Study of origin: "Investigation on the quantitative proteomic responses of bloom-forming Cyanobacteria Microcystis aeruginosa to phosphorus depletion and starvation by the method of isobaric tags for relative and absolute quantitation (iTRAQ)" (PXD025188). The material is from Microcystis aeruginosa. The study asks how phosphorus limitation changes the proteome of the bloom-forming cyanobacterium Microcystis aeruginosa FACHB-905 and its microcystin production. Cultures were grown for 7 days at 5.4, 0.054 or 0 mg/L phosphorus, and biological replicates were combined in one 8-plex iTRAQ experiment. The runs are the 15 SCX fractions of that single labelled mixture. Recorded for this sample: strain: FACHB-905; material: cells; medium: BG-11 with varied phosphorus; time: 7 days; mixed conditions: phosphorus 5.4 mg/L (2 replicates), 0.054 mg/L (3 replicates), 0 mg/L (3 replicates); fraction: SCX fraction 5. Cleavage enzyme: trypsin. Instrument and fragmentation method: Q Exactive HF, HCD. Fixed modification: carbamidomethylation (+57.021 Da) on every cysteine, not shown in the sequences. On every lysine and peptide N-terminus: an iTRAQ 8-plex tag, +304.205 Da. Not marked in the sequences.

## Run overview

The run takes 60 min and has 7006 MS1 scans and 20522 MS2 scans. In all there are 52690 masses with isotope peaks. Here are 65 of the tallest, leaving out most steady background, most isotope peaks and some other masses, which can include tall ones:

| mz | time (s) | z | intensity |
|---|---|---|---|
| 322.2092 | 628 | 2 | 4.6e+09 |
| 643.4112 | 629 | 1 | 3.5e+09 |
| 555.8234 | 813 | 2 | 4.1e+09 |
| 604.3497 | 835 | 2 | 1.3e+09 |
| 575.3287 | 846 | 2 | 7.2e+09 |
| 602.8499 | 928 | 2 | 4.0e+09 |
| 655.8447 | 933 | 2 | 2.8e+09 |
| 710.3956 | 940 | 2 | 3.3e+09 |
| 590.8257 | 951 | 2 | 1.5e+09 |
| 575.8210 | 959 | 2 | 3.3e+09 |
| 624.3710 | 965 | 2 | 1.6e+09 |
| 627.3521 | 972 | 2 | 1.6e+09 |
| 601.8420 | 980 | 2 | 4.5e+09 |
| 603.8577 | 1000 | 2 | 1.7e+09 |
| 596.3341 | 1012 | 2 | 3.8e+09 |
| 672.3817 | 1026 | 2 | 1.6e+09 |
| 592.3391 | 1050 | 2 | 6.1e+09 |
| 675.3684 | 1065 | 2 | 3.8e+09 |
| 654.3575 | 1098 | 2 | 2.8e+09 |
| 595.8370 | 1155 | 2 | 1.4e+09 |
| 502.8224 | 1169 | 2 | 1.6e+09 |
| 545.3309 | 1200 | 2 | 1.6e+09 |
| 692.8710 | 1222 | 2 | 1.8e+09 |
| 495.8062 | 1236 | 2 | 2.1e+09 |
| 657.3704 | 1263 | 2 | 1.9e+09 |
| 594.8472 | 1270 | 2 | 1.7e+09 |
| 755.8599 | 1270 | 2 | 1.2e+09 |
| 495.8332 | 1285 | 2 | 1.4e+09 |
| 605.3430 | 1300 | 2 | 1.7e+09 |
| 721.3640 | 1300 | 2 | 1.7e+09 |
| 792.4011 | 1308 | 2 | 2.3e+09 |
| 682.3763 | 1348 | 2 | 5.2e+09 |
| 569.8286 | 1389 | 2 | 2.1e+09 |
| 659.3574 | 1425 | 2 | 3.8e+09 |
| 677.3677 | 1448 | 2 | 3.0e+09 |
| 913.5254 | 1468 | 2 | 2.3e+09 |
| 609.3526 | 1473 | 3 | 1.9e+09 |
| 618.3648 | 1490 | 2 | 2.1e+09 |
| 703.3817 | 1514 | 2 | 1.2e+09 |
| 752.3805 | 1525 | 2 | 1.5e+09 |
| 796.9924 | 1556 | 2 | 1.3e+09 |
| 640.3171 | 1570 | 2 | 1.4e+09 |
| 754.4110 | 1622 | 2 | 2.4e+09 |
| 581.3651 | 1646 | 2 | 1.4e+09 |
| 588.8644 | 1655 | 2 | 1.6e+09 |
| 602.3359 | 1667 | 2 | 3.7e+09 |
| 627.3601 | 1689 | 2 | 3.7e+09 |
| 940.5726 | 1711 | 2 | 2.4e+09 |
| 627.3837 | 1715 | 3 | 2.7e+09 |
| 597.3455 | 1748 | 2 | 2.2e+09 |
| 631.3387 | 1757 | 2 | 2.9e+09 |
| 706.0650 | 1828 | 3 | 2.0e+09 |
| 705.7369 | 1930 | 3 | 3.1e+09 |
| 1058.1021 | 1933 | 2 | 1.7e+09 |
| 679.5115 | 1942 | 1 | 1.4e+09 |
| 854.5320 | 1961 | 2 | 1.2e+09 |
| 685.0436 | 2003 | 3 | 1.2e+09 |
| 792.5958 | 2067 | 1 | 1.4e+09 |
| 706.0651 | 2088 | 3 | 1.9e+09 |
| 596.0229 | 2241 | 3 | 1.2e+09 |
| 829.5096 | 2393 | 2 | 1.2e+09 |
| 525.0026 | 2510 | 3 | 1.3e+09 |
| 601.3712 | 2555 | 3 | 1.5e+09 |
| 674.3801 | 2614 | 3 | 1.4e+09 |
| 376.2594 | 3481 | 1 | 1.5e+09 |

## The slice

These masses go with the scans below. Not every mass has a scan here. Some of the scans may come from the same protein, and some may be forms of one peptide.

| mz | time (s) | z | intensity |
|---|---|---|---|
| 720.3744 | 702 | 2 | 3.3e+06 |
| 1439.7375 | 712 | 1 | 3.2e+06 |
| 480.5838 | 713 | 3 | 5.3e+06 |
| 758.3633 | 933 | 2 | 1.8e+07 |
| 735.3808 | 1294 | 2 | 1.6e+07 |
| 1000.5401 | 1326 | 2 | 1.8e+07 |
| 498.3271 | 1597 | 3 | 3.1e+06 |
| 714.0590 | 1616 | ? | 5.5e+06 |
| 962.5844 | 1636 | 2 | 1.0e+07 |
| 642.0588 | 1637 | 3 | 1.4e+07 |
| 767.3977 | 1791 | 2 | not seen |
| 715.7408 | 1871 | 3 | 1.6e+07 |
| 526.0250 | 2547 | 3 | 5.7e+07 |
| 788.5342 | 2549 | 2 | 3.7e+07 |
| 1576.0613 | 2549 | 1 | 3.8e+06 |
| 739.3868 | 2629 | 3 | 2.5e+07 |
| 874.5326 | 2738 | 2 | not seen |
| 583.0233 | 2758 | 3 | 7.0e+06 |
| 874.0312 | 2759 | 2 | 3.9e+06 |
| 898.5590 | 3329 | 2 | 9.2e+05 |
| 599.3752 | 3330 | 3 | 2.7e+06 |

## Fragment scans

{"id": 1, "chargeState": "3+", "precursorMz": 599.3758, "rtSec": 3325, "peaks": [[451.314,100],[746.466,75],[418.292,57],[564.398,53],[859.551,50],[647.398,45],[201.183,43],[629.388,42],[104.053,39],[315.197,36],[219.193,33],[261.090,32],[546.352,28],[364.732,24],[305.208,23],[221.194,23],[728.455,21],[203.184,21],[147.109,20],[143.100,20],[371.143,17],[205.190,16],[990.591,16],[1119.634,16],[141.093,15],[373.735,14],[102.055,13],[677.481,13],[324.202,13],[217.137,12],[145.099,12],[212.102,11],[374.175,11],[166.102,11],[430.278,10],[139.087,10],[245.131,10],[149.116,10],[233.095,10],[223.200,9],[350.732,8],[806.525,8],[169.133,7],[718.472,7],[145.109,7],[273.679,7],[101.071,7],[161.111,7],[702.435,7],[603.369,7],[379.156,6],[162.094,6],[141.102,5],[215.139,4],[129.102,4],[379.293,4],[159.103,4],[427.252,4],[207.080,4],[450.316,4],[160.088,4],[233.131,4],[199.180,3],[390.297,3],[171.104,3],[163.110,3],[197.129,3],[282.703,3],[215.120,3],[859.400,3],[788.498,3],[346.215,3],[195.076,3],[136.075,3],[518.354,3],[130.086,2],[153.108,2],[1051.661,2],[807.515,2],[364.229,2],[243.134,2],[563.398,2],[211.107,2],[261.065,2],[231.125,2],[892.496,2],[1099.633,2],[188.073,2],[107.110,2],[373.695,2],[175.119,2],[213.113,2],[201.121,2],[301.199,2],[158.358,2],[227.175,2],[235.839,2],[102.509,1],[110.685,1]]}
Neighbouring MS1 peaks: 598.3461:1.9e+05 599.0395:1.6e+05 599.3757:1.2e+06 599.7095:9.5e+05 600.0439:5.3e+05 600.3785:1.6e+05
Peptide matches:
* IQTVIMELLK (very strong, 99%)
Protein: ABC-transporter ATP-binding protein (MAE_35550, B0JNE7)
Identified fragments:
* 101.071 = Q immonium
* 102.055 = E immonium
* 104.053 = M immonium
* 199.180 = internal-LL-CO
* 201.121 = internal-TV
* 215.139 = internal-EL-CO
* 217.137 = internal-IM-CO
* 227.175 = internal-LL
* 233.095 = internal-ME-CO
* 243.134 = internal-EL
* 245.131 = internal-IM
* 261.090 = internal-ME
* 282.703 = y(2)++
* 305.208 = whole tag
* 374.175 = internal-IME
* 390.297 = a(1)
* 418.292 = b(1)
* 451.314 = y(1)
* 518.354 = a(2)
* 546.352 = b(2)
* 564.398 = y(2)
* 629.388 = b(3)-H2O
* 647.398 = b(3)
* 677.481 = y(3)
* 718.472 = a(4)
* 728.455 = b(4)-H2O
* 746.466 = b(4)
* 806.525 = y(4)
* 859.551 = b(5)
* 990.591 = b(6)
* 1119.634 = b(7)

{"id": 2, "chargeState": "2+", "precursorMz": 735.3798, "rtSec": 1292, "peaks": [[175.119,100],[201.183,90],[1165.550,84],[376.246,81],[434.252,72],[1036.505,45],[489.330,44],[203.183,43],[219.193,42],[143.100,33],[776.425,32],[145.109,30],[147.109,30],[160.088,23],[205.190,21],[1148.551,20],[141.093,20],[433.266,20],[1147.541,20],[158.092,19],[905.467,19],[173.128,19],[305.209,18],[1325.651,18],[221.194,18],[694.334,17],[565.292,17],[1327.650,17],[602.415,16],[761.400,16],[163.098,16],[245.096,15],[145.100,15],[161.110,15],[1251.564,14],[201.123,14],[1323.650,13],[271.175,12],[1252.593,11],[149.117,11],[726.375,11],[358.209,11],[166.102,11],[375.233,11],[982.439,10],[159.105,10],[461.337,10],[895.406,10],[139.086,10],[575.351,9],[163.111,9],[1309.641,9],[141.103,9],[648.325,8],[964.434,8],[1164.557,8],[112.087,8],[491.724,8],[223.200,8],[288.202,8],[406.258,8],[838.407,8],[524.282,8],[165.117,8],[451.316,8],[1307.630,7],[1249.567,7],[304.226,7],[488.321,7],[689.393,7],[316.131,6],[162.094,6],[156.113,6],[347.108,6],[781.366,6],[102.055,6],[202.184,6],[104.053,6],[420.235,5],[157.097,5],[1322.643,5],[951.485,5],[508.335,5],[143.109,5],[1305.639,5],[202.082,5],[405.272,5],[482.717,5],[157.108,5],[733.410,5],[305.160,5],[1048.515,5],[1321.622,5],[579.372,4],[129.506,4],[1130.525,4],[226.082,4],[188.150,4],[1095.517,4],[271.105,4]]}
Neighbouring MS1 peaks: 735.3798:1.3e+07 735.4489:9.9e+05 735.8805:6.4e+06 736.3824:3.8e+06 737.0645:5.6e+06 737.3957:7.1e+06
Peptide matches:
* EMESNSLSIR (very strong, 99%)
Protein: Threonine--tRNA ligase (thrS, B0JLE1)
Identified fragments:
* 102.055 = E immonium
* 104.053 = M immonium
* 112.087 = R-NH3 immonium
* 157.108 = y(1)-H2O
* 158.092 = y(1)-NH3
* 175.119 = y(1)
* 271.175 = y(2)-NH3
* 288.202 = y(2)
* 305.209 = whole tag
* 358.209 = y(3)-NH3
* 375.233 = y(3)
* 406.258 = a(1)
* 434.252 = b(1)
* 488.321 = y(4)
* 565.292 = b(2)
* 575.351 = y(5)
* 689.393 = y(6)
* 694.334 = b(3)
* 726.375 = prec-H2O++
* 776.425 = y(7)
* 781.366 = b(4)
* 895.406 = b(5)
* 905.467 = y(8)
* 964.434 = b(6)-H2O
* 982.439 = b(6)
* 1036.505 = y(9)
* 1095.517 = b(7)
* 1164.557 = b(8)-H2O
* 1165.550 = b(8)-NH3

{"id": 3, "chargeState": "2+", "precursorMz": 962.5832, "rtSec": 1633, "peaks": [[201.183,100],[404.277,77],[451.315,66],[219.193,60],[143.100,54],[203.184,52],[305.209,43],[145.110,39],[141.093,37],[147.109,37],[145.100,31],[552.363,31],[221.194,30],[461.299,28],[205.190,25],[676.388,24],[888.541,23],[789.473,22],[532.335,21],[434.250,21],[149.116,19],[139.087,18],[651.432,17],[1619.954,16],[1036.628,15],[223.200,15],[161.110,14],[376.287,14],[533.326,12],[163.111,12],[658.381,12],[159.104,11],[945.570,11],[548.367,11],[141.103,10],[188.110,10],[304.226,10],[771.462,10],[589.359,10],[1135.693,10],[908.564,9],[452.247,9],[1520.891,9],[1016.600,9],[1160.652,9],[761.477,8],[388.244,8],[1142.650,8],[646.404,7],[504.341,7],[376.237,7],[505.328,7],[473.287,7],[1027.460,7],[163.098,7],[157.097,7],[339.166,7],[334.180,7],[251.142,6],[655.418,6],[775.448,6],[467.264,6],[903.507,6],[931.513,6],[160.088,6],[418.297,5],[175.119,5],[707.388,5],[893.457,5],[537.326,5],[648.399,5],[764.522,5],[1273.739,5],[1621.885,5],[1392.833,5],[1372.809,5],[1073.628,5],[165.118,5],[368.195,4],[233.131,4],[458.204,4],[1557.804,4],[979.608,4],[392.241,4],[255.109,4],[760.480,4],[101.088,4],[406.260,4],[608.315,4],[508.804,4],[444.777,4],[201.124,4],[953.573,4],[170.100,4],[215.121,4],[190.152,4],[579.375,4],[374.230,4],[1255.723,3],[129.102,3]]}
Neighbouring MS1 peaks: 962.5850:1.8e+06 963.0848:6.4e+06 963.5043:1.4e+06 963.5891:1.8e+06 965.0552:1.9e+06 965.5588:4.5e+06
Peptide matches:
* VGAGSIVGAGSIVTK (very strong, 99%)
Protein: Ferripyochelin binding protein (MAE_30050, B0JKN8)
Identified fragments:
* 305.209 = whole tag
* 376.287 = a(1)
* 404.277 = b(1)
* 451.315 = y(1)
* 461.299 = b(2)
* 504.341 = a(3)
* 532.335 = b(3)
* 552.363 = y(2)
* 589.359 = b(4)
* 648.399 = a(5)
* 651.432 = y(3)
* 658.381 = b(5)-H2O
* 676.388 = b(5)
* 761.477 = a(6)
* 764.522 = y(4)
* 771.462 = b(6)-H2O
* 789.473 = b(6)
* 888.541 = b(7)
* 908.564 = y(6)
* 945.570 = b(8)
* 953.573 = prec-H2O++
* 979.608 = y(7)
* 1016.600 = b(9)
* 1036.628 = y(8)
* 1073.628 = b(10)
* 1135.693 = y(9)
* 1142.650 = b(11)-H2O
* 1160.652 = b(11)
* 1255.723 = b(12)-H2O
* 1273.739 = b(12)
* 1372.809 = b(13)
* 1392.833 = y(12)
* 1520.891 = y(14)

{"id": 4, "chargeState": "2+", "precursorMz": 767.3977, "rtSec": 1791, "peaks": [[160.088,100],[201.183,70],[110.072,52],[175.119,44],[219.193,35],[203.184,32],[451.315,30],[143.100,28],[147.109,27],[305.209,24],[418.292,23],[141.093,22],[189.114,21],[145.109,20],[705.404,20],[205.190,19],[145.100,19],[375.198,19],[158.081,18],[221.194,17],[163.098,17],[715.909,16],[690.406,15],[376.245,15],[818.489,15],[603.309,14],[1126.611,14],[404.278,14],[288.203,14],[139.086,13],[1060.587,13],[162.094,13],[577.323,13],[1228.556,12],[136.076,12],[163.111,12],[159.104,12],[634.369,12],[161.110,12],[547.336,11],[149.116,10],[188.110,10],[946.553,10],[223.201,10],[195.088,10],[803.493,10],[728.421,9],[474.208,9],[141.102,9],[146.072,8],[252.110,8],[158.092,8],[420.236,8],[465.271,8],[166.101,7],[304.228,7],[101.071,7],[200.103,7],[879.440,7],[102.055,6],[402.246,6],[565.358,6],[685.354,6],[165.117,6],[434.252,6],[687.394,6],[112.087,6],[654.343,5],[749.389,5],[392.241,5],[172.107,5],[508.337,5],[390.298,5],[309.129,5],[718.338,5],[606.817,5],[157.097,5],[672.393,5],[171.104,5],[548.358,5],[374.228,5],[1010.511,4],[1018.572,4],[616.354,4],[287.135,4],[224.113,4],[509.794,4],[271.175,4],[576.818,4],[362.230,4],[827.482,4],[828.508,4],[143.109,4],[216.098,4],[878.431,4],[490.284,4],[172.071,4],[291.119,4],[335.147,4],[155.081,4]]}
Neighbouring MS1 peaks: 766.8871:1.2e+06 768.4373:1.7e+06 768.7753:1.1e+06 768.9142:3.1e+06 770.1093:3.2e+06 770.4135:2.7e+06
Peptide matches:
* LESAIQNHGNF (strong, 90%)
Protein: Threonine--tRNA ligase (thrS, B0JLE1)
Identified fragments:
* 101.071 = Q immonium
* 102.055 = E immonium
* 110.072 = H immonium
* 305.209 = whole tag
* 390.298 = a(1)
* 418.292 = b(1)
* 474.208 = y(4)
* 547.336 = b(2)
* 616.354 = b(3)-H2O
* 634.369 = b(3)
* 687.394 = b(4)-H2O
* 705.404 = b(4)
* 818.489 = b(5)
* 946.553 = b(6)
* 1060.587 = b(7)

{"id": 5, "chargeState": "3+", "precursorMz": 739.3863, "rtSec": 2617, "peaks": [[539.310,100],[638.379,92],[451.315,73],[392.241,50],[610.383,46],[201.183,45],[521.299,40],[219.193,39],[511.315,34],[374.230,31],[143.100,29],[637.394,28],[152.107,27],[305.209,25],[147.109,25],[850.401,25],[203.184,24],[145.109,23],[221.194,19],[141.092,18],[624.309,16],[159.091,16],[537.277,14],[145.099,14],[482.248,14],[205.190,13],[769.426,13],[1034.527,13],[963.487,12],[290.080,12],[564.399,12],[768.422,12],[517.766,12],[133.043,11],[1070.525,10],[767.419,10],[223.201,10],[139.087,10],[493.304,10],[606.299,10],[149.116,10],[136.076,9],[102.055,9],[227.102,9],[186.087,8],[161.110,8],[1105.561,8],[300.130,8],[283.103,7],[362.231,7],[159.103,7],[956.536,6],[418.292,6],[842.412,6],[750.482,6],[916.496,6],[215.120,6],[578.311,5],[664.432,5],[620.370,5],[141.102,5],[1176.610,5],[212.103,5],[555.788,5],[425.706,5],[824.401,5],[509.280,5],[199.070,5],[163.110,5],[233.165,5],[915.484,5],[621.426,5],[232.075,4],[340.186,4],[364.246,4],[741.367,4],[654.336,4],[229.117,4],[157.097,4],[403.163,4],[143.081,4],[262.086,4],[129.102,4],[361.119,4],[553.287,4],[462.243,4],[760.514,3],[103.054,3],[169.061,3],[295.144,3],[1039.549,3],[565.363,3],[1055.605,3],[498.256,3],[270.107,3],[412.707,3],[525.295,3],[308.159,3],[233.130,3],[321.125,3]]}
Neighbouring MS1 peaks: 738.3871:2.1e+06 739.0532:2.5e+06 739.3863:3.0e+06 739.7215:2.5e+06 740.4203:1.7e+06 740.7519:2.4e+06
Peptide matches: unassigned

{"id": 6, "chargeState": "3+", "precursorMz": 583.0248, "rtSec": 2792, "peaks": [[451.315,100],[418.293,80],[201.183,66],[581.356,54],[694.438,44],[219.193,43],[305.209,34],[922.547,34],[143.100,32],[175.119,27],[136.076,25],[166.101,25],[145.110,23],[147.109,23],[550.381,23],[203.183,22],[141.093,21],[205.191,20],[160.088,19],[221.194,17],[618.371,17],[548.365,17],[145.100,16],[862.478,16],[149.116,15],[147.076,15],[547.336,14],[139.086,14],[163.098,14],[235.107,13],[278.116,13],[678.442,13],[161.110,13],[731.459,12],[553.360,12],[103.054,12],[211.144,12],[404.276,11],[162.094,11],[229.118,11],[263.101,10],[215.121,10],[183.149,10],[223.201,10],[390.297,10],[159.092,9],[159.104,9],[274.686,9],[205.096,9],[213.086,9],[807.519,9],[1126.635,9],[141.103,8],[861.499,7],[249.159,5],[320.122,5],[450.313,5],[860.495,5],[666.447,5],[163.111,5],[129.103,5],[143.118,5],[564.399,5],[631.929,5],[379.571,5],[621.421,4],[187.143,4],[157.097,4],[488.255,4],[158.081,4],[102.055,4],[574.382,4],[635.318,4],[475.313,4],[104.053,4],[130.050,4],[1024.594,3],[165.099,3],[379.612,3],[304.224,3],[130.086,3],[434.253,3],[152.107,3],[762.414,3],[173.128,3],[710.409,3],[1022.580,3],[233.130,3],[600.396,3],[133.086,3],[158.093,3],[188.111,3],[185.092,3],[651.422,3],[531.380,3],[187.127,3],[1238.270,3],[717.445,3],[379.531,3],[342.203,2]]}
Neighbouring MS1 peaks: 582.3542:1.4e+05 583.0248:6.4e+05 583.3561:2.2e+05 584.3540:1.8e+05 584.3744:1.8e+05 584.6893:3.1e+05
Peptide matches:
* LYLLDFGAVK (very strong, 99%)
Protein: non-specific serine/threonine protein kinase (MAE_14470, B0JU81)
Identified fragments:
* 136.076 = Y immonium
* 305.209 = whole tag
* 320.122 = internal-DFG
* 390.297 = a(1)
* 418.293 = b(1)
* 451.315 = y(1)
* 550.381 = y(2)
* 553.360 = a(2)
* 581.356 = b(2)
* 621.421 = y(3)
* 666.447 = a(3)
* 678.442 = y(4)
* 694.438 = b(3)
* 807.519 = b(4)
* 922.547 = b(5)
* 1126.635 = b(7)

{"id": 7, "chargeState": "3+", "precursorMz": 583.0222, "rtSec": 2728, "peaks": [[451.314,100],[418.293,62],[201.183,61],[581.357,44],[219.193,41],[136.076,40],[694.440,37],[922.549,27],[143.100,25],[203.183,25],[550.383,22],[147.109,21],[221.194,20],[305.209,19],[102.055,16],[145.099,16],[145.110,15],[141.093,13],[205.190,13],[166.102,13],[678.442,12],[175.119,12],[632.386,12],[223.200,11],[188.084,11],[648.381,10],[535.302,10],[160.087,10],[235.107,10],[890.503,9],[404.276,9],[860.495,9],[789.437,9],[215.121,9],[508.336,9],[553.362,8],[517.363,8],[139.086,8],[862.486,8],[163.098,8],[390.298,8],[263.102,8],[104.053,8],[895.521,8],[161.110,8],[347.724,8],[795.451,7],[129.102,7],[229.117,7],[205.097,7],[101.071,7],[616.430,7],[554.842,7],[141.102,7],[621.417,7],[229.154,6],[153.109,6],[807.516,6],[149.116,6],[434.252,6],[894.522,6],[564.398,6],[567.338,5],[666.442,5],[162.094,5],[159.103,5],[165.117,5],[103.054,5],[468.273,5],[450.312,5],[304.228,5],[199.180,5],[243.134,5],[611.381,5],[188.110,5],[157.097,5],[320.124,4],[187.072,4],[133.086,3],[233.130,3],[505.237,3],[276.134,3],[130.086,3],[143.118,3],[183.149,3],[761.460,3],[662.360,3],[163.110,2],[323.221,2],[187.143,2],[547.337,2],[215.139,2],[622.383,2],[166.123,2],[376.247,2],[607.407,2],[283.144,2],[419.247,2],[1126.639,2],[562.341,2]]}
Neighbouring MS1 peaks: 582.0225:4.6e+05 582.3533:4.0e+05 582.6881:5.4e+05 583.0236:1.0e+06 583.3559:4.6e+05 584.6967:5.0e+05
Same precursor as scan 6. The peaks in common include that scan's b(3), b(4), b(5), b(7), y(1), y(2), y(3) and y(4).
Peptide matches:
* LYLLDFGAVK (very strong, 99%)
Protein: non-specific serine/threonine protein kinase (MAE_14470, B0JU81)
Identified fragments:
* 136.076 = Y immonium
* 276.134 = internal-FGA
* 305.209 = whole tag
* 320.124 = internal-DFG
* 390.298 = a(1)
* 418.293 = b(1)
* 451.314 = y(1)
* 550.383 = y(2)
* 553.362 = a(2)
* 581.357 = b(2)
* 621.417 = y(3)
* 666.442 = a(3)
* 678.442 = y(4)
* 694.440 = b(3)
* 807.516 = b(4)
* 922.549 = b(5)
* 1126.639 = b(7)

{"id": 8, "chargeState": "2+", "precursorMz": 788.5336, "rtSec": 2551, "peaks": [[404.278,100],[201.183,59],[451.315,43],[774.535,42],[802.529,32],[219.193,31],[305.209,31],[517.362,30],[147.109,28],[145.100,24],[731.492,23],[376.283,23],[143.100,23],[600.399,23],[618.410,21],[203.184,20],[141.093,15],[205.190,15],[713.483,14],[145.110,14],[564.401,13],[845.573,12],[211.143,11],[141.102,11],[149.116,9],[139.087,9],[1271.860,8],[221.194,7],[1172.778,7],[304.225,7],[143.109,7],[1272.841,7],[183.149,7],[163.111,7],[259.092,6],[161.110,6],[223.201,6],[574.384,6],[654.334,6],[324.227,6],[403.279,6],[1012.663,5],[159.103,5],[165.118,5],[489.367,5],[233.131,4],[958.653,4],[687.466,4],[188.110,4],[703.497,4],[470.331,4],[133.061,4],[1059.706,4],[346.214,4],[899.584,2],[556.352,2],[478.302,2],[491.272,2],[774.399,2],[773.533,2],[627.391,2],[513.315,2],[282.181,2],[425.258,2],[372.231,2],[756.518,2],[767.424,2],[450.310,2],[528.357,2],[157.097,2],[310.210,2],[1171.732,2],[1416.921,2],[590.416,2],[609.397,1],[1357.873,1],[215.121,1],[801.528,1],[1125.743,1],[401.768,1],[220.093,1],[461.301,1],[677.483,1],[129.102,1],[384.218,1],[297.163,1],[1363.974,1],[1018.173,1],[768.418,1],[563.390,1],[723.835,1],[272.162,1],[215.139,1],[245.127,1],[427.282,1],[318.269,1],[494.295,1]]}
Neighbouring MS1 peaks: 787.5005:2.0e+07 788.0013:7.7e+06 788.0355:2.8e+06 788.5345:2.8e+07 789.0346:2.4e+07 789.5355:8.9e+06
Peptide matches:
* VLTLAPLLK (very strong, 99%)
Protein: Elongation factor EF-G (fus, B0JHL1)
Identified fragments:
* 183.149 = internal-PL-CO
* 211.143 = internal-PL
* 215.139 = internal-LT
* 282.181 = internal-LAP
* 305.209 = whole tag
* 324.227 = internal-PLL
* 376.283 = a(1)
* 404.278 = b(1)
* 451.315 = y(1)
* 489.367 = a(2)
* 517.362 = b(2)
* 564.401 = y(2)
* 590.416 = a(3)
* 600.399 = b(3)-H2O
* 618.410 = b(3)
* 677.483 = y(3)
* 703.497 = a(4)
* 713.483 = b(4)-H2O
* 731.492 = b(4)
* 756.518 = y(4)-H2O
* 774.535 = y(4)
* 802.529 = b(5)
* 845.573 = y(5)
* 899.584 = b(6)
* 958.653 = y(6)
* 1012.663 = b(7)
* 1059.706 = y(7)
* 1125.743 = b(8)
* 1172.778 = y(8)

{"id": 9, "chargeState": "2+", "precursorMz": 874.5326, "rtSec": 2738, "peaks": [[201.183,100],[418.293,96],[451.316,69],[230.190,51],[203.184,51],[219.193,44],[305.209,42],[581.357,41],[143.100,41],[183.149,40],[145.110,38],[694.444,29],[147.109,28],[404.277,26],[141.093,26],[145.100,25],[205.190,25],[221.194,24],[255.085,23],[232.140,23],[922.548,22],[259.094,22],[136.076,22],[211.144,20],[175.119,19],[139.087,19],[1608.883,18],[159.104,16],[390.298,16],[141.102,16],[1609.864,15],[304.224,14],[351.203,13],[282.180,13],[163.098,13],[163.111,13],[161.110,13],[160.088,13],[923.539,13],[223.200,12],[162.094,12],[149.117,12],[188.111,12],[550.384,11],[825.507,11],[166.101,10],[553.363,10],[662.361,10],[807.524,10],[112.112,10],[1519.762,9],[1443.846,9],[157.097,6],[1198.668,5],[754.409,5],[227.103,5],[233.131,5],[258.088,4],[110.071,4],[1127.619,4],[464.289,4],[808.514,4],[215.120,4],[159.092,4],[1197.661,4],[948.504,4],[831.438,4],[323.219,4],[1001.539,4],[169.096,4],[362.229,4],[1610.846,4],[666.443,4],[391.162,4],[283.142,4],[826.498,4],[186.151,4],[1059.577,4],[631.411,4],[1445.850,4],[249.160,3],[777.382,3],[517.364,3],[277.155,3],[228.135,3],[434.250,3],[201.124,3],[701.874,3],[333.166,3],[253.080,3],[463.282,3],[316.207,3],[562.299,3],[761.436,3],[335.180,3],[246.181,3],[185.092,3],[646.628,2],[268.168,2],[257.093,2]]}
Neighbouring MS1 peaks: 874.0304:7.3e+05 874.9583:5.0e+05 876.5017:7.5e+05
Peptide matches:
* LYLLDFGAVK selected as M+1 (very strong, 99%)
Protein: non-specific serine/threonine protein kinase (MAE_14470, B0JU81)
Identified fragments:
* 136.076 = Y immonium
* 228.135 = internal-GAV
* 305.209 = whole tag
* 390.298 = a(1)
* 418.293 = b(1)
* 451.316 = y(1)
* 550.384 = y(2)
* 553.363 = a(2)
* 581.357 = b(2)
* 666.443 = a(3)
* 694.444 = b(3)
* 807.524 = b(4)
* 825.507 = y(5)
* 922.548 = b(5)
* 1197.661 = b(8)
* 1198.668 = b(8) isotope

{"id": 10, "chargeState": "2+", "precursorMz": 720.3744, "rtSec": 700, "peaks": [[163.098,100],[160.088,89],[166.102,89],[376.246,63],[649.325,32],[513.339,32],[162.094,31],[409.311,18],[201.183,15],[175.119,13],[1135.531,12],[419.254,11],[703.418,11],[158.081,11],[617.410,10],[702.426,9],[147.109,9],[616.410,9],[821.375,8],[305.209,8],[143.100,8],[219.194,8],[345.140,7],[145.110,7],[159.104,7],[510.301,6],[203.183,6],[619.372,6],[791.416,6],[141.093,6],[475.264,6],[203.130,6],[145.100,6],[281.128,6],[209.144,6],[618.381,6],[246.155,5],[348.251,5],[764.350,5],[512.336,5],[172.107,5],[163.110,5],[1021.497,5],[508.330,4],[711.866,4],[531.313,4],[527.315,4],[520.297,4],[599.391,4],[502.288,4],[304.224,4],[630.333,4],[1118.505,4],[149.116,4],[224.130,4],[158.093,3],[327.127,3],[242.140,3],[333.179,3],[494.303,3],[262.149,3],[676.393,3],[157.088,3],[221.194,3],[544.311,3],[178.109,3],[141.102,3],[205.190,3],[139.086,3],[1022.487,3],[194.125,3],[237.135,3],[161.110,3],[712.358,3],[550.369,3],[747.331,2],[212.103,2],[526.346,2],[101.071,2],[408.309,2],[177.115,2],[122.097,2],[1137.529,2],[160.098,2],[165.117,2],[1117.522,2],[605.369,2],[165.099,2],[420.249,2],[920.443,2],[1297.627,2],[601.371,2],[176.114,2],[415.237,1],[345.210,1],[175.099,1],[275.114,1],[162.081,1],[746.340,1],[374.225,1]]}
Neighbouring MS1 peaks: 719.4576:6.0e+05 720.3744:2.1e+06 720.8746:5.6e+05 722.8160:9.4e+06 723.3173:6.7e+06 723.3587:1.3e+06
Peptide matches:
* NTVGDSSTQAR (strong, 90%)
Protein: Elongation factor EF-G (fus, B0JHL1)
Identified fragments:
* 101.071 = Q immonium
* 158.093 = y(1)-NH3
* 175.119 = y(1)
* 246.155 = y(2)
* 305.209 = whole tag
* 419.254 = b(1)
* 475.264 = y(4)
* 502.288 = b(2)-H2O
* 520.297 = b(2)
* 601.371 = b(3)-H2O
* 619.372 = b(3)
* 649.325 = y(6)
* 676.393 = b(4)
* 711.866 = prec-NH3++
* 746.340 = y(7)-H2O
* 747.331 = y(7)-NH3
* 764.350 = y(7)
* 791.416 = b(5)
* 821.375 = y(8)
* 920.443 = y(9)
* 1021.497 = y(10)

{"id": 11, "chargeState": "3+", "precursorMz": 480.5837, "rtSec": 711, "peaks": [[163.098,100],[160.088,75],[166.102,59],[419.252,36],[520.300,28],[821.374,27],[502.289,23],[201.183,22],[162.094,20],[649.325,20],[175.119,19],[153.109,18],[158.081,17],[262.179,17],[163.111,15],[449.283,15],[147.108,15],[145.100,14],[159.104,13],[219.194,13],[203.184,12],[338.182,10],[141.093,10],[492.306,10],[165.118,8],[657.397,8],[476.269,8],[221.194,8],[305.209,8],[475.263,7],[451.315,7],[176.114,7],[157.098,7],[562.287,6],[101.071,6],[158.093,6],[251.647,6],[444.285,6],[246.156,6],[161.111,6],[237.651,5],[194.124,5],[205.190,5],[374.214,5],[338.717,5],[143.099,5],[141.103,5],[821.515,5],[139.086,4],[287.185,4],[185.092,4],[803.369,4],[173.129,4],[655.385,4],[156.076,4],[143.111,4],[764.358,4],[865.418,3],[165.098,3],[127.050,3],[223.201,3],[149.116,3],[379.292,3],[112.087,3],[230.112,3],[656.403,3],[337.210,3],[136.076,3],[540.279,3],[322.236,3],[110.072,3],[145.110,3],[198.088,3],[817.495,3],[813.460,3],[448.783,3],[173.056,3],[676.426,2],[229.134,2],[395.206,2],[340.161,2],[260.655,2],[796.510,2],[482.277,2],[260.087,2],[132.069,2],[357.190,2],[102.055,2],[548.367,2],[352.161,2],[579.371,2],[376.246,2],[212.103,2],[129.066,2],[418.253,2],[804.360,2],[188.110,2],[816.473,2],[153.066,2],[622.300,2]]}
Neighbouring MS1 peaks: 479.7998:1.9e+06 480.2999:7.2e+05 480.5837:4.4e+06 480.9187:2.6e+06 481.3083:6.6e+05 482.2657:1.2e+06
Same neutral mass as scan 10, at another charge and at about the same time. The peaks in common include that scan's b(1), b(2), y(1), y(2), y(4), y(6), y(7) and y(8).
Peptide matches:
* NTVGDSSTQAR (very strong, 99%)
Protein: Elongation factor EF-G (fus, B0JHL1)
Identified fragments:
* 101.071 = Q immonium
* 112.087 = R-NH3 immonium
* 158.093 = y(1)-NH3
* 175.119 = y(1)
* 246.156 = y(2)
* 260.087 = internal-GDS
* 357.190 = y(3)-NH3
* 374.214 = y(3)
* 419.252 = b(1)
* 475.263 = y(4)
* 492.306 = a(2)
* 502.289 = b(2)-H2O
* 520.300 = b(2)
* 562.287 = y(5)
* 649.325 = y(6)
* 764.358 = y(7)
* 803.369 = y(8)-H2O
* 821.374 = y(8)

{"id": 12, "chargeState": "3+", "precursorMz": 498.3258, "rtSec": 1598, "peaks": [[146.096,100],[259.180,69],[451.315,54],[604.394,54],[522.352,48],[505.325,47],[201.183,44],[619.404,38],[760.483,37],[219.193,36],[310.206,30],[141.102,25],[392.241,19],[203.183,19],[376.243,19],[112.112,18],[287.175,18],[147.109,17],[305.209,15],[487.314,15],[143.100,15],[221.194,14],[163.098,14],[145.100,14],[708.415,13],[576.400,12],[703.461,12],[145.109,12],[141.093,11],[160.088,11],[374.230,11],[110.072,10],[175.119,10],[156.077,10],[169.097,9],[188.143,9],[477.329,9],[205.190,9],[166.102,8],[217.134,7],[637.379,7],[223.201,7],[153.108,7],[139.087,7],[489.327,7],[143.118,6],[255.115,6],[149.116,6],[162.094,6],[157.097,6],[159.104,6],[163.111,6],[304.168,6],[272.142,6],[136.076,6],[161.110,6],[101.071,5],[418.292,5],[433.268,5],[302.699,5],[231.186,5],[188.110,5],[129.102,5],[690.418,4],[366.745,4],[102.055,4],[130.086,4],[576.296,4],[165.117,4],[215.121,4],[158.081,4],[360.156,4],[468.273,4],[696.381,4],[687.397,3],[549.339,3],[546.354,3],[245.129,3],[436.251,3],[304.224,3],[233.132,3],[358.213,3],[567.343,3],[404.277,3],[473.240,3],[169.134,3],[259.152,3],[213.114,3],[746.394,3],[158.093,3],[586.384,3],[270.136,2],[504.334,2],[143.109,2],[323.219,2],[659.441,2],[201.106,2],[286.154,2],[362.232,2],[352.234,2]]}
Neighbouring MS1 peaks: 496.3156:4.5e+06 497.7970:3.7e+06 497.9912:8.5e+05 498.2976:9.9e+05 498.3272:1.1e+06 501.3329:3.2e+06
Peptide matches:
* SLVVGIPAK selected as M+1 (very strong, 99%)
Protein: Ferripyochelin binding protein (MAE_30050, B0JKN8)
Identified fragments:
* 305.209 = whole tag
* 310.206 = y(3)++
* 366.745 = y(4)++
* 392.241 = b(1)
* 451.315 = y(1)
* 477.329 = a(2)
* 487.314 = b(2)-H2O
* 505.325 = b(2)
* 522.352 = y(2)
* 576.400 = a(3)
* 586.384 = b(3)-H2O
* 604.394 = b(3)
* 619.404 = y(3)
* 703.461 = b(4)
* 760.483 = b(5)

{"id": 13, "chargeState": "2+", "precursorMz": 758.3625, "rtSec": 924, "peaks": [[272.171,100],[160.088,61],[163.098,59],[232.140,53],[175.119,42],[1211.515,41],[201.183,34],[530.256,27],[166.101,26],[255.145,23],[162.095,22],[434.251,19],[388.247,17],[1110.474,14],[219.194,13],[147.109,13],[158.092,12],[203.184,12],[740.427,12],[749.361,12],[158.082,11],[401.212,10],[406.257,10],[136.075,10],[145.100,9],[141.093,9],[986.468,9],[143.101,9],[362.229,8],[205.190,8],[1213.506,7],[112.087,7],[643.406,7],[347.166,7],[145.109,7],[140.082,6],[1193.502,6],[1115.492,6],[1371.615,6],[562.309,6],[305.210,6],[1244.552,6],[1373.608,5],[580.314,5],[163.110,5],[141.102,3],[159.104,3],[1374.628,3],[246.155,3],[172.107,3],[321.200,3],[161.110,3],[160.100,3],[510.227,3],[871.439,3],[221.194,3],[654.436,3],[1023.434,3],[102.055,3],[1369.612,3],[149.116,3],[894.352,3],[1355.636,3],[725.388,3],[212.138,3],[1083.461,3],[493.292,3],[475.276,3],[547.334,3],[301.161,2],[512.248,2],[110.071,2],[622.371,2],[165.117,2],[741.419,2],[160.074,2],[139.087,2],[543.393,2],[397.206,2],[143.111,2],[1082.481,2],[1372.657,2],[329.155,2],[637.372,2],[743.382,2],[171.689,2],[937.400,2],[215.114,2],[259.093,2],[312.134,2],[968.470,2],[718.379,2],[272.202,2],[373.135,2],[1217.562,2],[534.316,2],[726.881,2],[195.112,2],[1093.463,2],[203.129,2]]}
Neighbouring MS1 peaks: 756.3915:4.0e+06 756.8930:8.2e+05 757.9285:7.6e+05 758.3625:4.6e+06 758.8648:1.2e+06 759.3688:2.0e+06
Peptide matches:
* TSSYQDEEPR (very strong, 99%)
Protein: Ycf66-like protein (ycf66, B0JJI1)
Identified fragments:
* 102.055 = E immonium
* 112.087 = R-NH3 immonium
* 136.075 = Y immonium
* 158.092 = y(1)-NH3
* 175.119 = y(1)
* 255.145 = y(2)-NH3
* 272.171 = y(2)
* 305.210 = whole tag
* 373.135 = internal-QDE
* 401.212 = y(3)
* 406.257 = b(1)
* 475.276 = b(2)-H2O
* 493.292 = b(2)
* 512.248 = y(4)-H2O
* 530.256 = y(4)
* 562.309 = b(3)-H2O
* 580.314 = b(3)
* 725.388 = b(4)-H2O
* 743.382 = b(4)
* 749.361 = prec-H2O++
* 871.439 = b(5)
* 968.470 = b(6)-H2O
* 986.468 = b(6)
* 1023.434 = y(8)
* 1110.474 = y(9)
* 1115.492 = b(7)
* 1244.552 = b(8)

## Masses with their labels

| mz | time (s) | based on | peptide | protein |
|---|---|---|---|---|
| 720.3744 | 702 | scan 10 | NTVGDSSTQAR | fus |
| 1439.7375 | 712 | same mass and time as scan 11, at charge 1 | NTVGDSSTQAR | fus |
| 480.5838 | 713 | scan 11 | NTVGDSSTQAR | fus |
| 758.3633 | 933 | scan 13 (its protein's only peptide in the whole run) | TSSYQDEEPR | ycf66 (rests on one peptide) |
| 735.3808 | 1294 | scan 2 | EMESNSLSIR | thrS |
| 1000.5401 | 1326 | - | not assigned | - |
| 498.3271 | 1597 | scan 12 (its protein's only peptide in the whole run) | SLVVGIPAK selected as M+1 | Ferripyochelin binding protein (B0JKN8) (rests on one peptide) |
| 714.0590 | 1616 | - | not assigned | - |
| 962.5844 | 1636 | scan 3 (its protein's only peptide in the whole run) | VGAGSIVGAGSIVTK | Ferripyochelin binding protein (B0JKN8) (rests on one peptide) |
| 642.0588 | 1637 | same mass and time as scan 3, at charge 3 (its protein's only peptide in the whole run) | VGAGSIVGAGSIVTK | Ferripyochelin binding protein (B0JKN8) (rests on one peptide) |
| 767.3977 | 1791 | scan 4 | LESAIQNHGNF | thrS |
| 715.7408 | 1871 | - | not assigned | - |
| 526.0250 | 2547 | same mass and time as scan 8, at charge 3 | VLTLAPLLK | fus |
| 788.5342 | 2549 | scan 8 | VLTLAPLLK | fus |
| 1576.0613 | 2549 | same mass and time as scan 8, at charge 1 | VLTLAPLLK | fus |
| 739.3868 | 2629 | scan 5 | not assigned | - |
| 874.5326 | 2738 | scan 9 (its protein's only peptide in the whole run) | LYLLDFGAVK selected as M+1 | non-specific serine/threonine protein kinase (B0JU81) (rests on one peptide) |
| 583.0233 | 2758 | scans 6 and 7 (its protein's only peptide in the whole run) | LYLLDFGAVK | non-specific serine/threonine protein kinase (B0JU81) (rests on one peptide) |
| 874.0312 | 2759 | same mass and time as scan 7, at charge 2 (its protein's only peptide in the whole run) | LYLLDFGAVK | non-specific serine/threonine protein kinase (B0JU81) (rests on one peptide) |
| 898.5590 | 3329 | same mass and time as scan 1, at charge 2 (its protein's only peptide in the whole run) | IQTVIMELLK | ABC-transporter ATP-binding protein (B0JNE7) (rests on one peptide) |
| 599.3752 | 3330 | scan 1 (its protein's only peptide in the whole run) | IQTVIMELLK | ABC-transporter ATP-binding protein (B0JNE7) (rests on one peptide) |

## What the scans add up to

- Scans 2 and 4: 2 peptides of Threonine--tRNA ligase (thrS, B0JLE1). These scans cover residues 561-570 and 589-599 of its 599 residues.
- Scans 3 and 12: 2 peptides of Ferripyochelin binding protein (MAE_30050, B0JKN8). These scans cover residues 114-128 and 134-142 of its 183 residues.
- Scans 8, 10 and 11: 2 peptides of Elongation factor EF-G (fus, B0JHL1). These scans cover residues 46-56 and 112-120 of its 677 residues.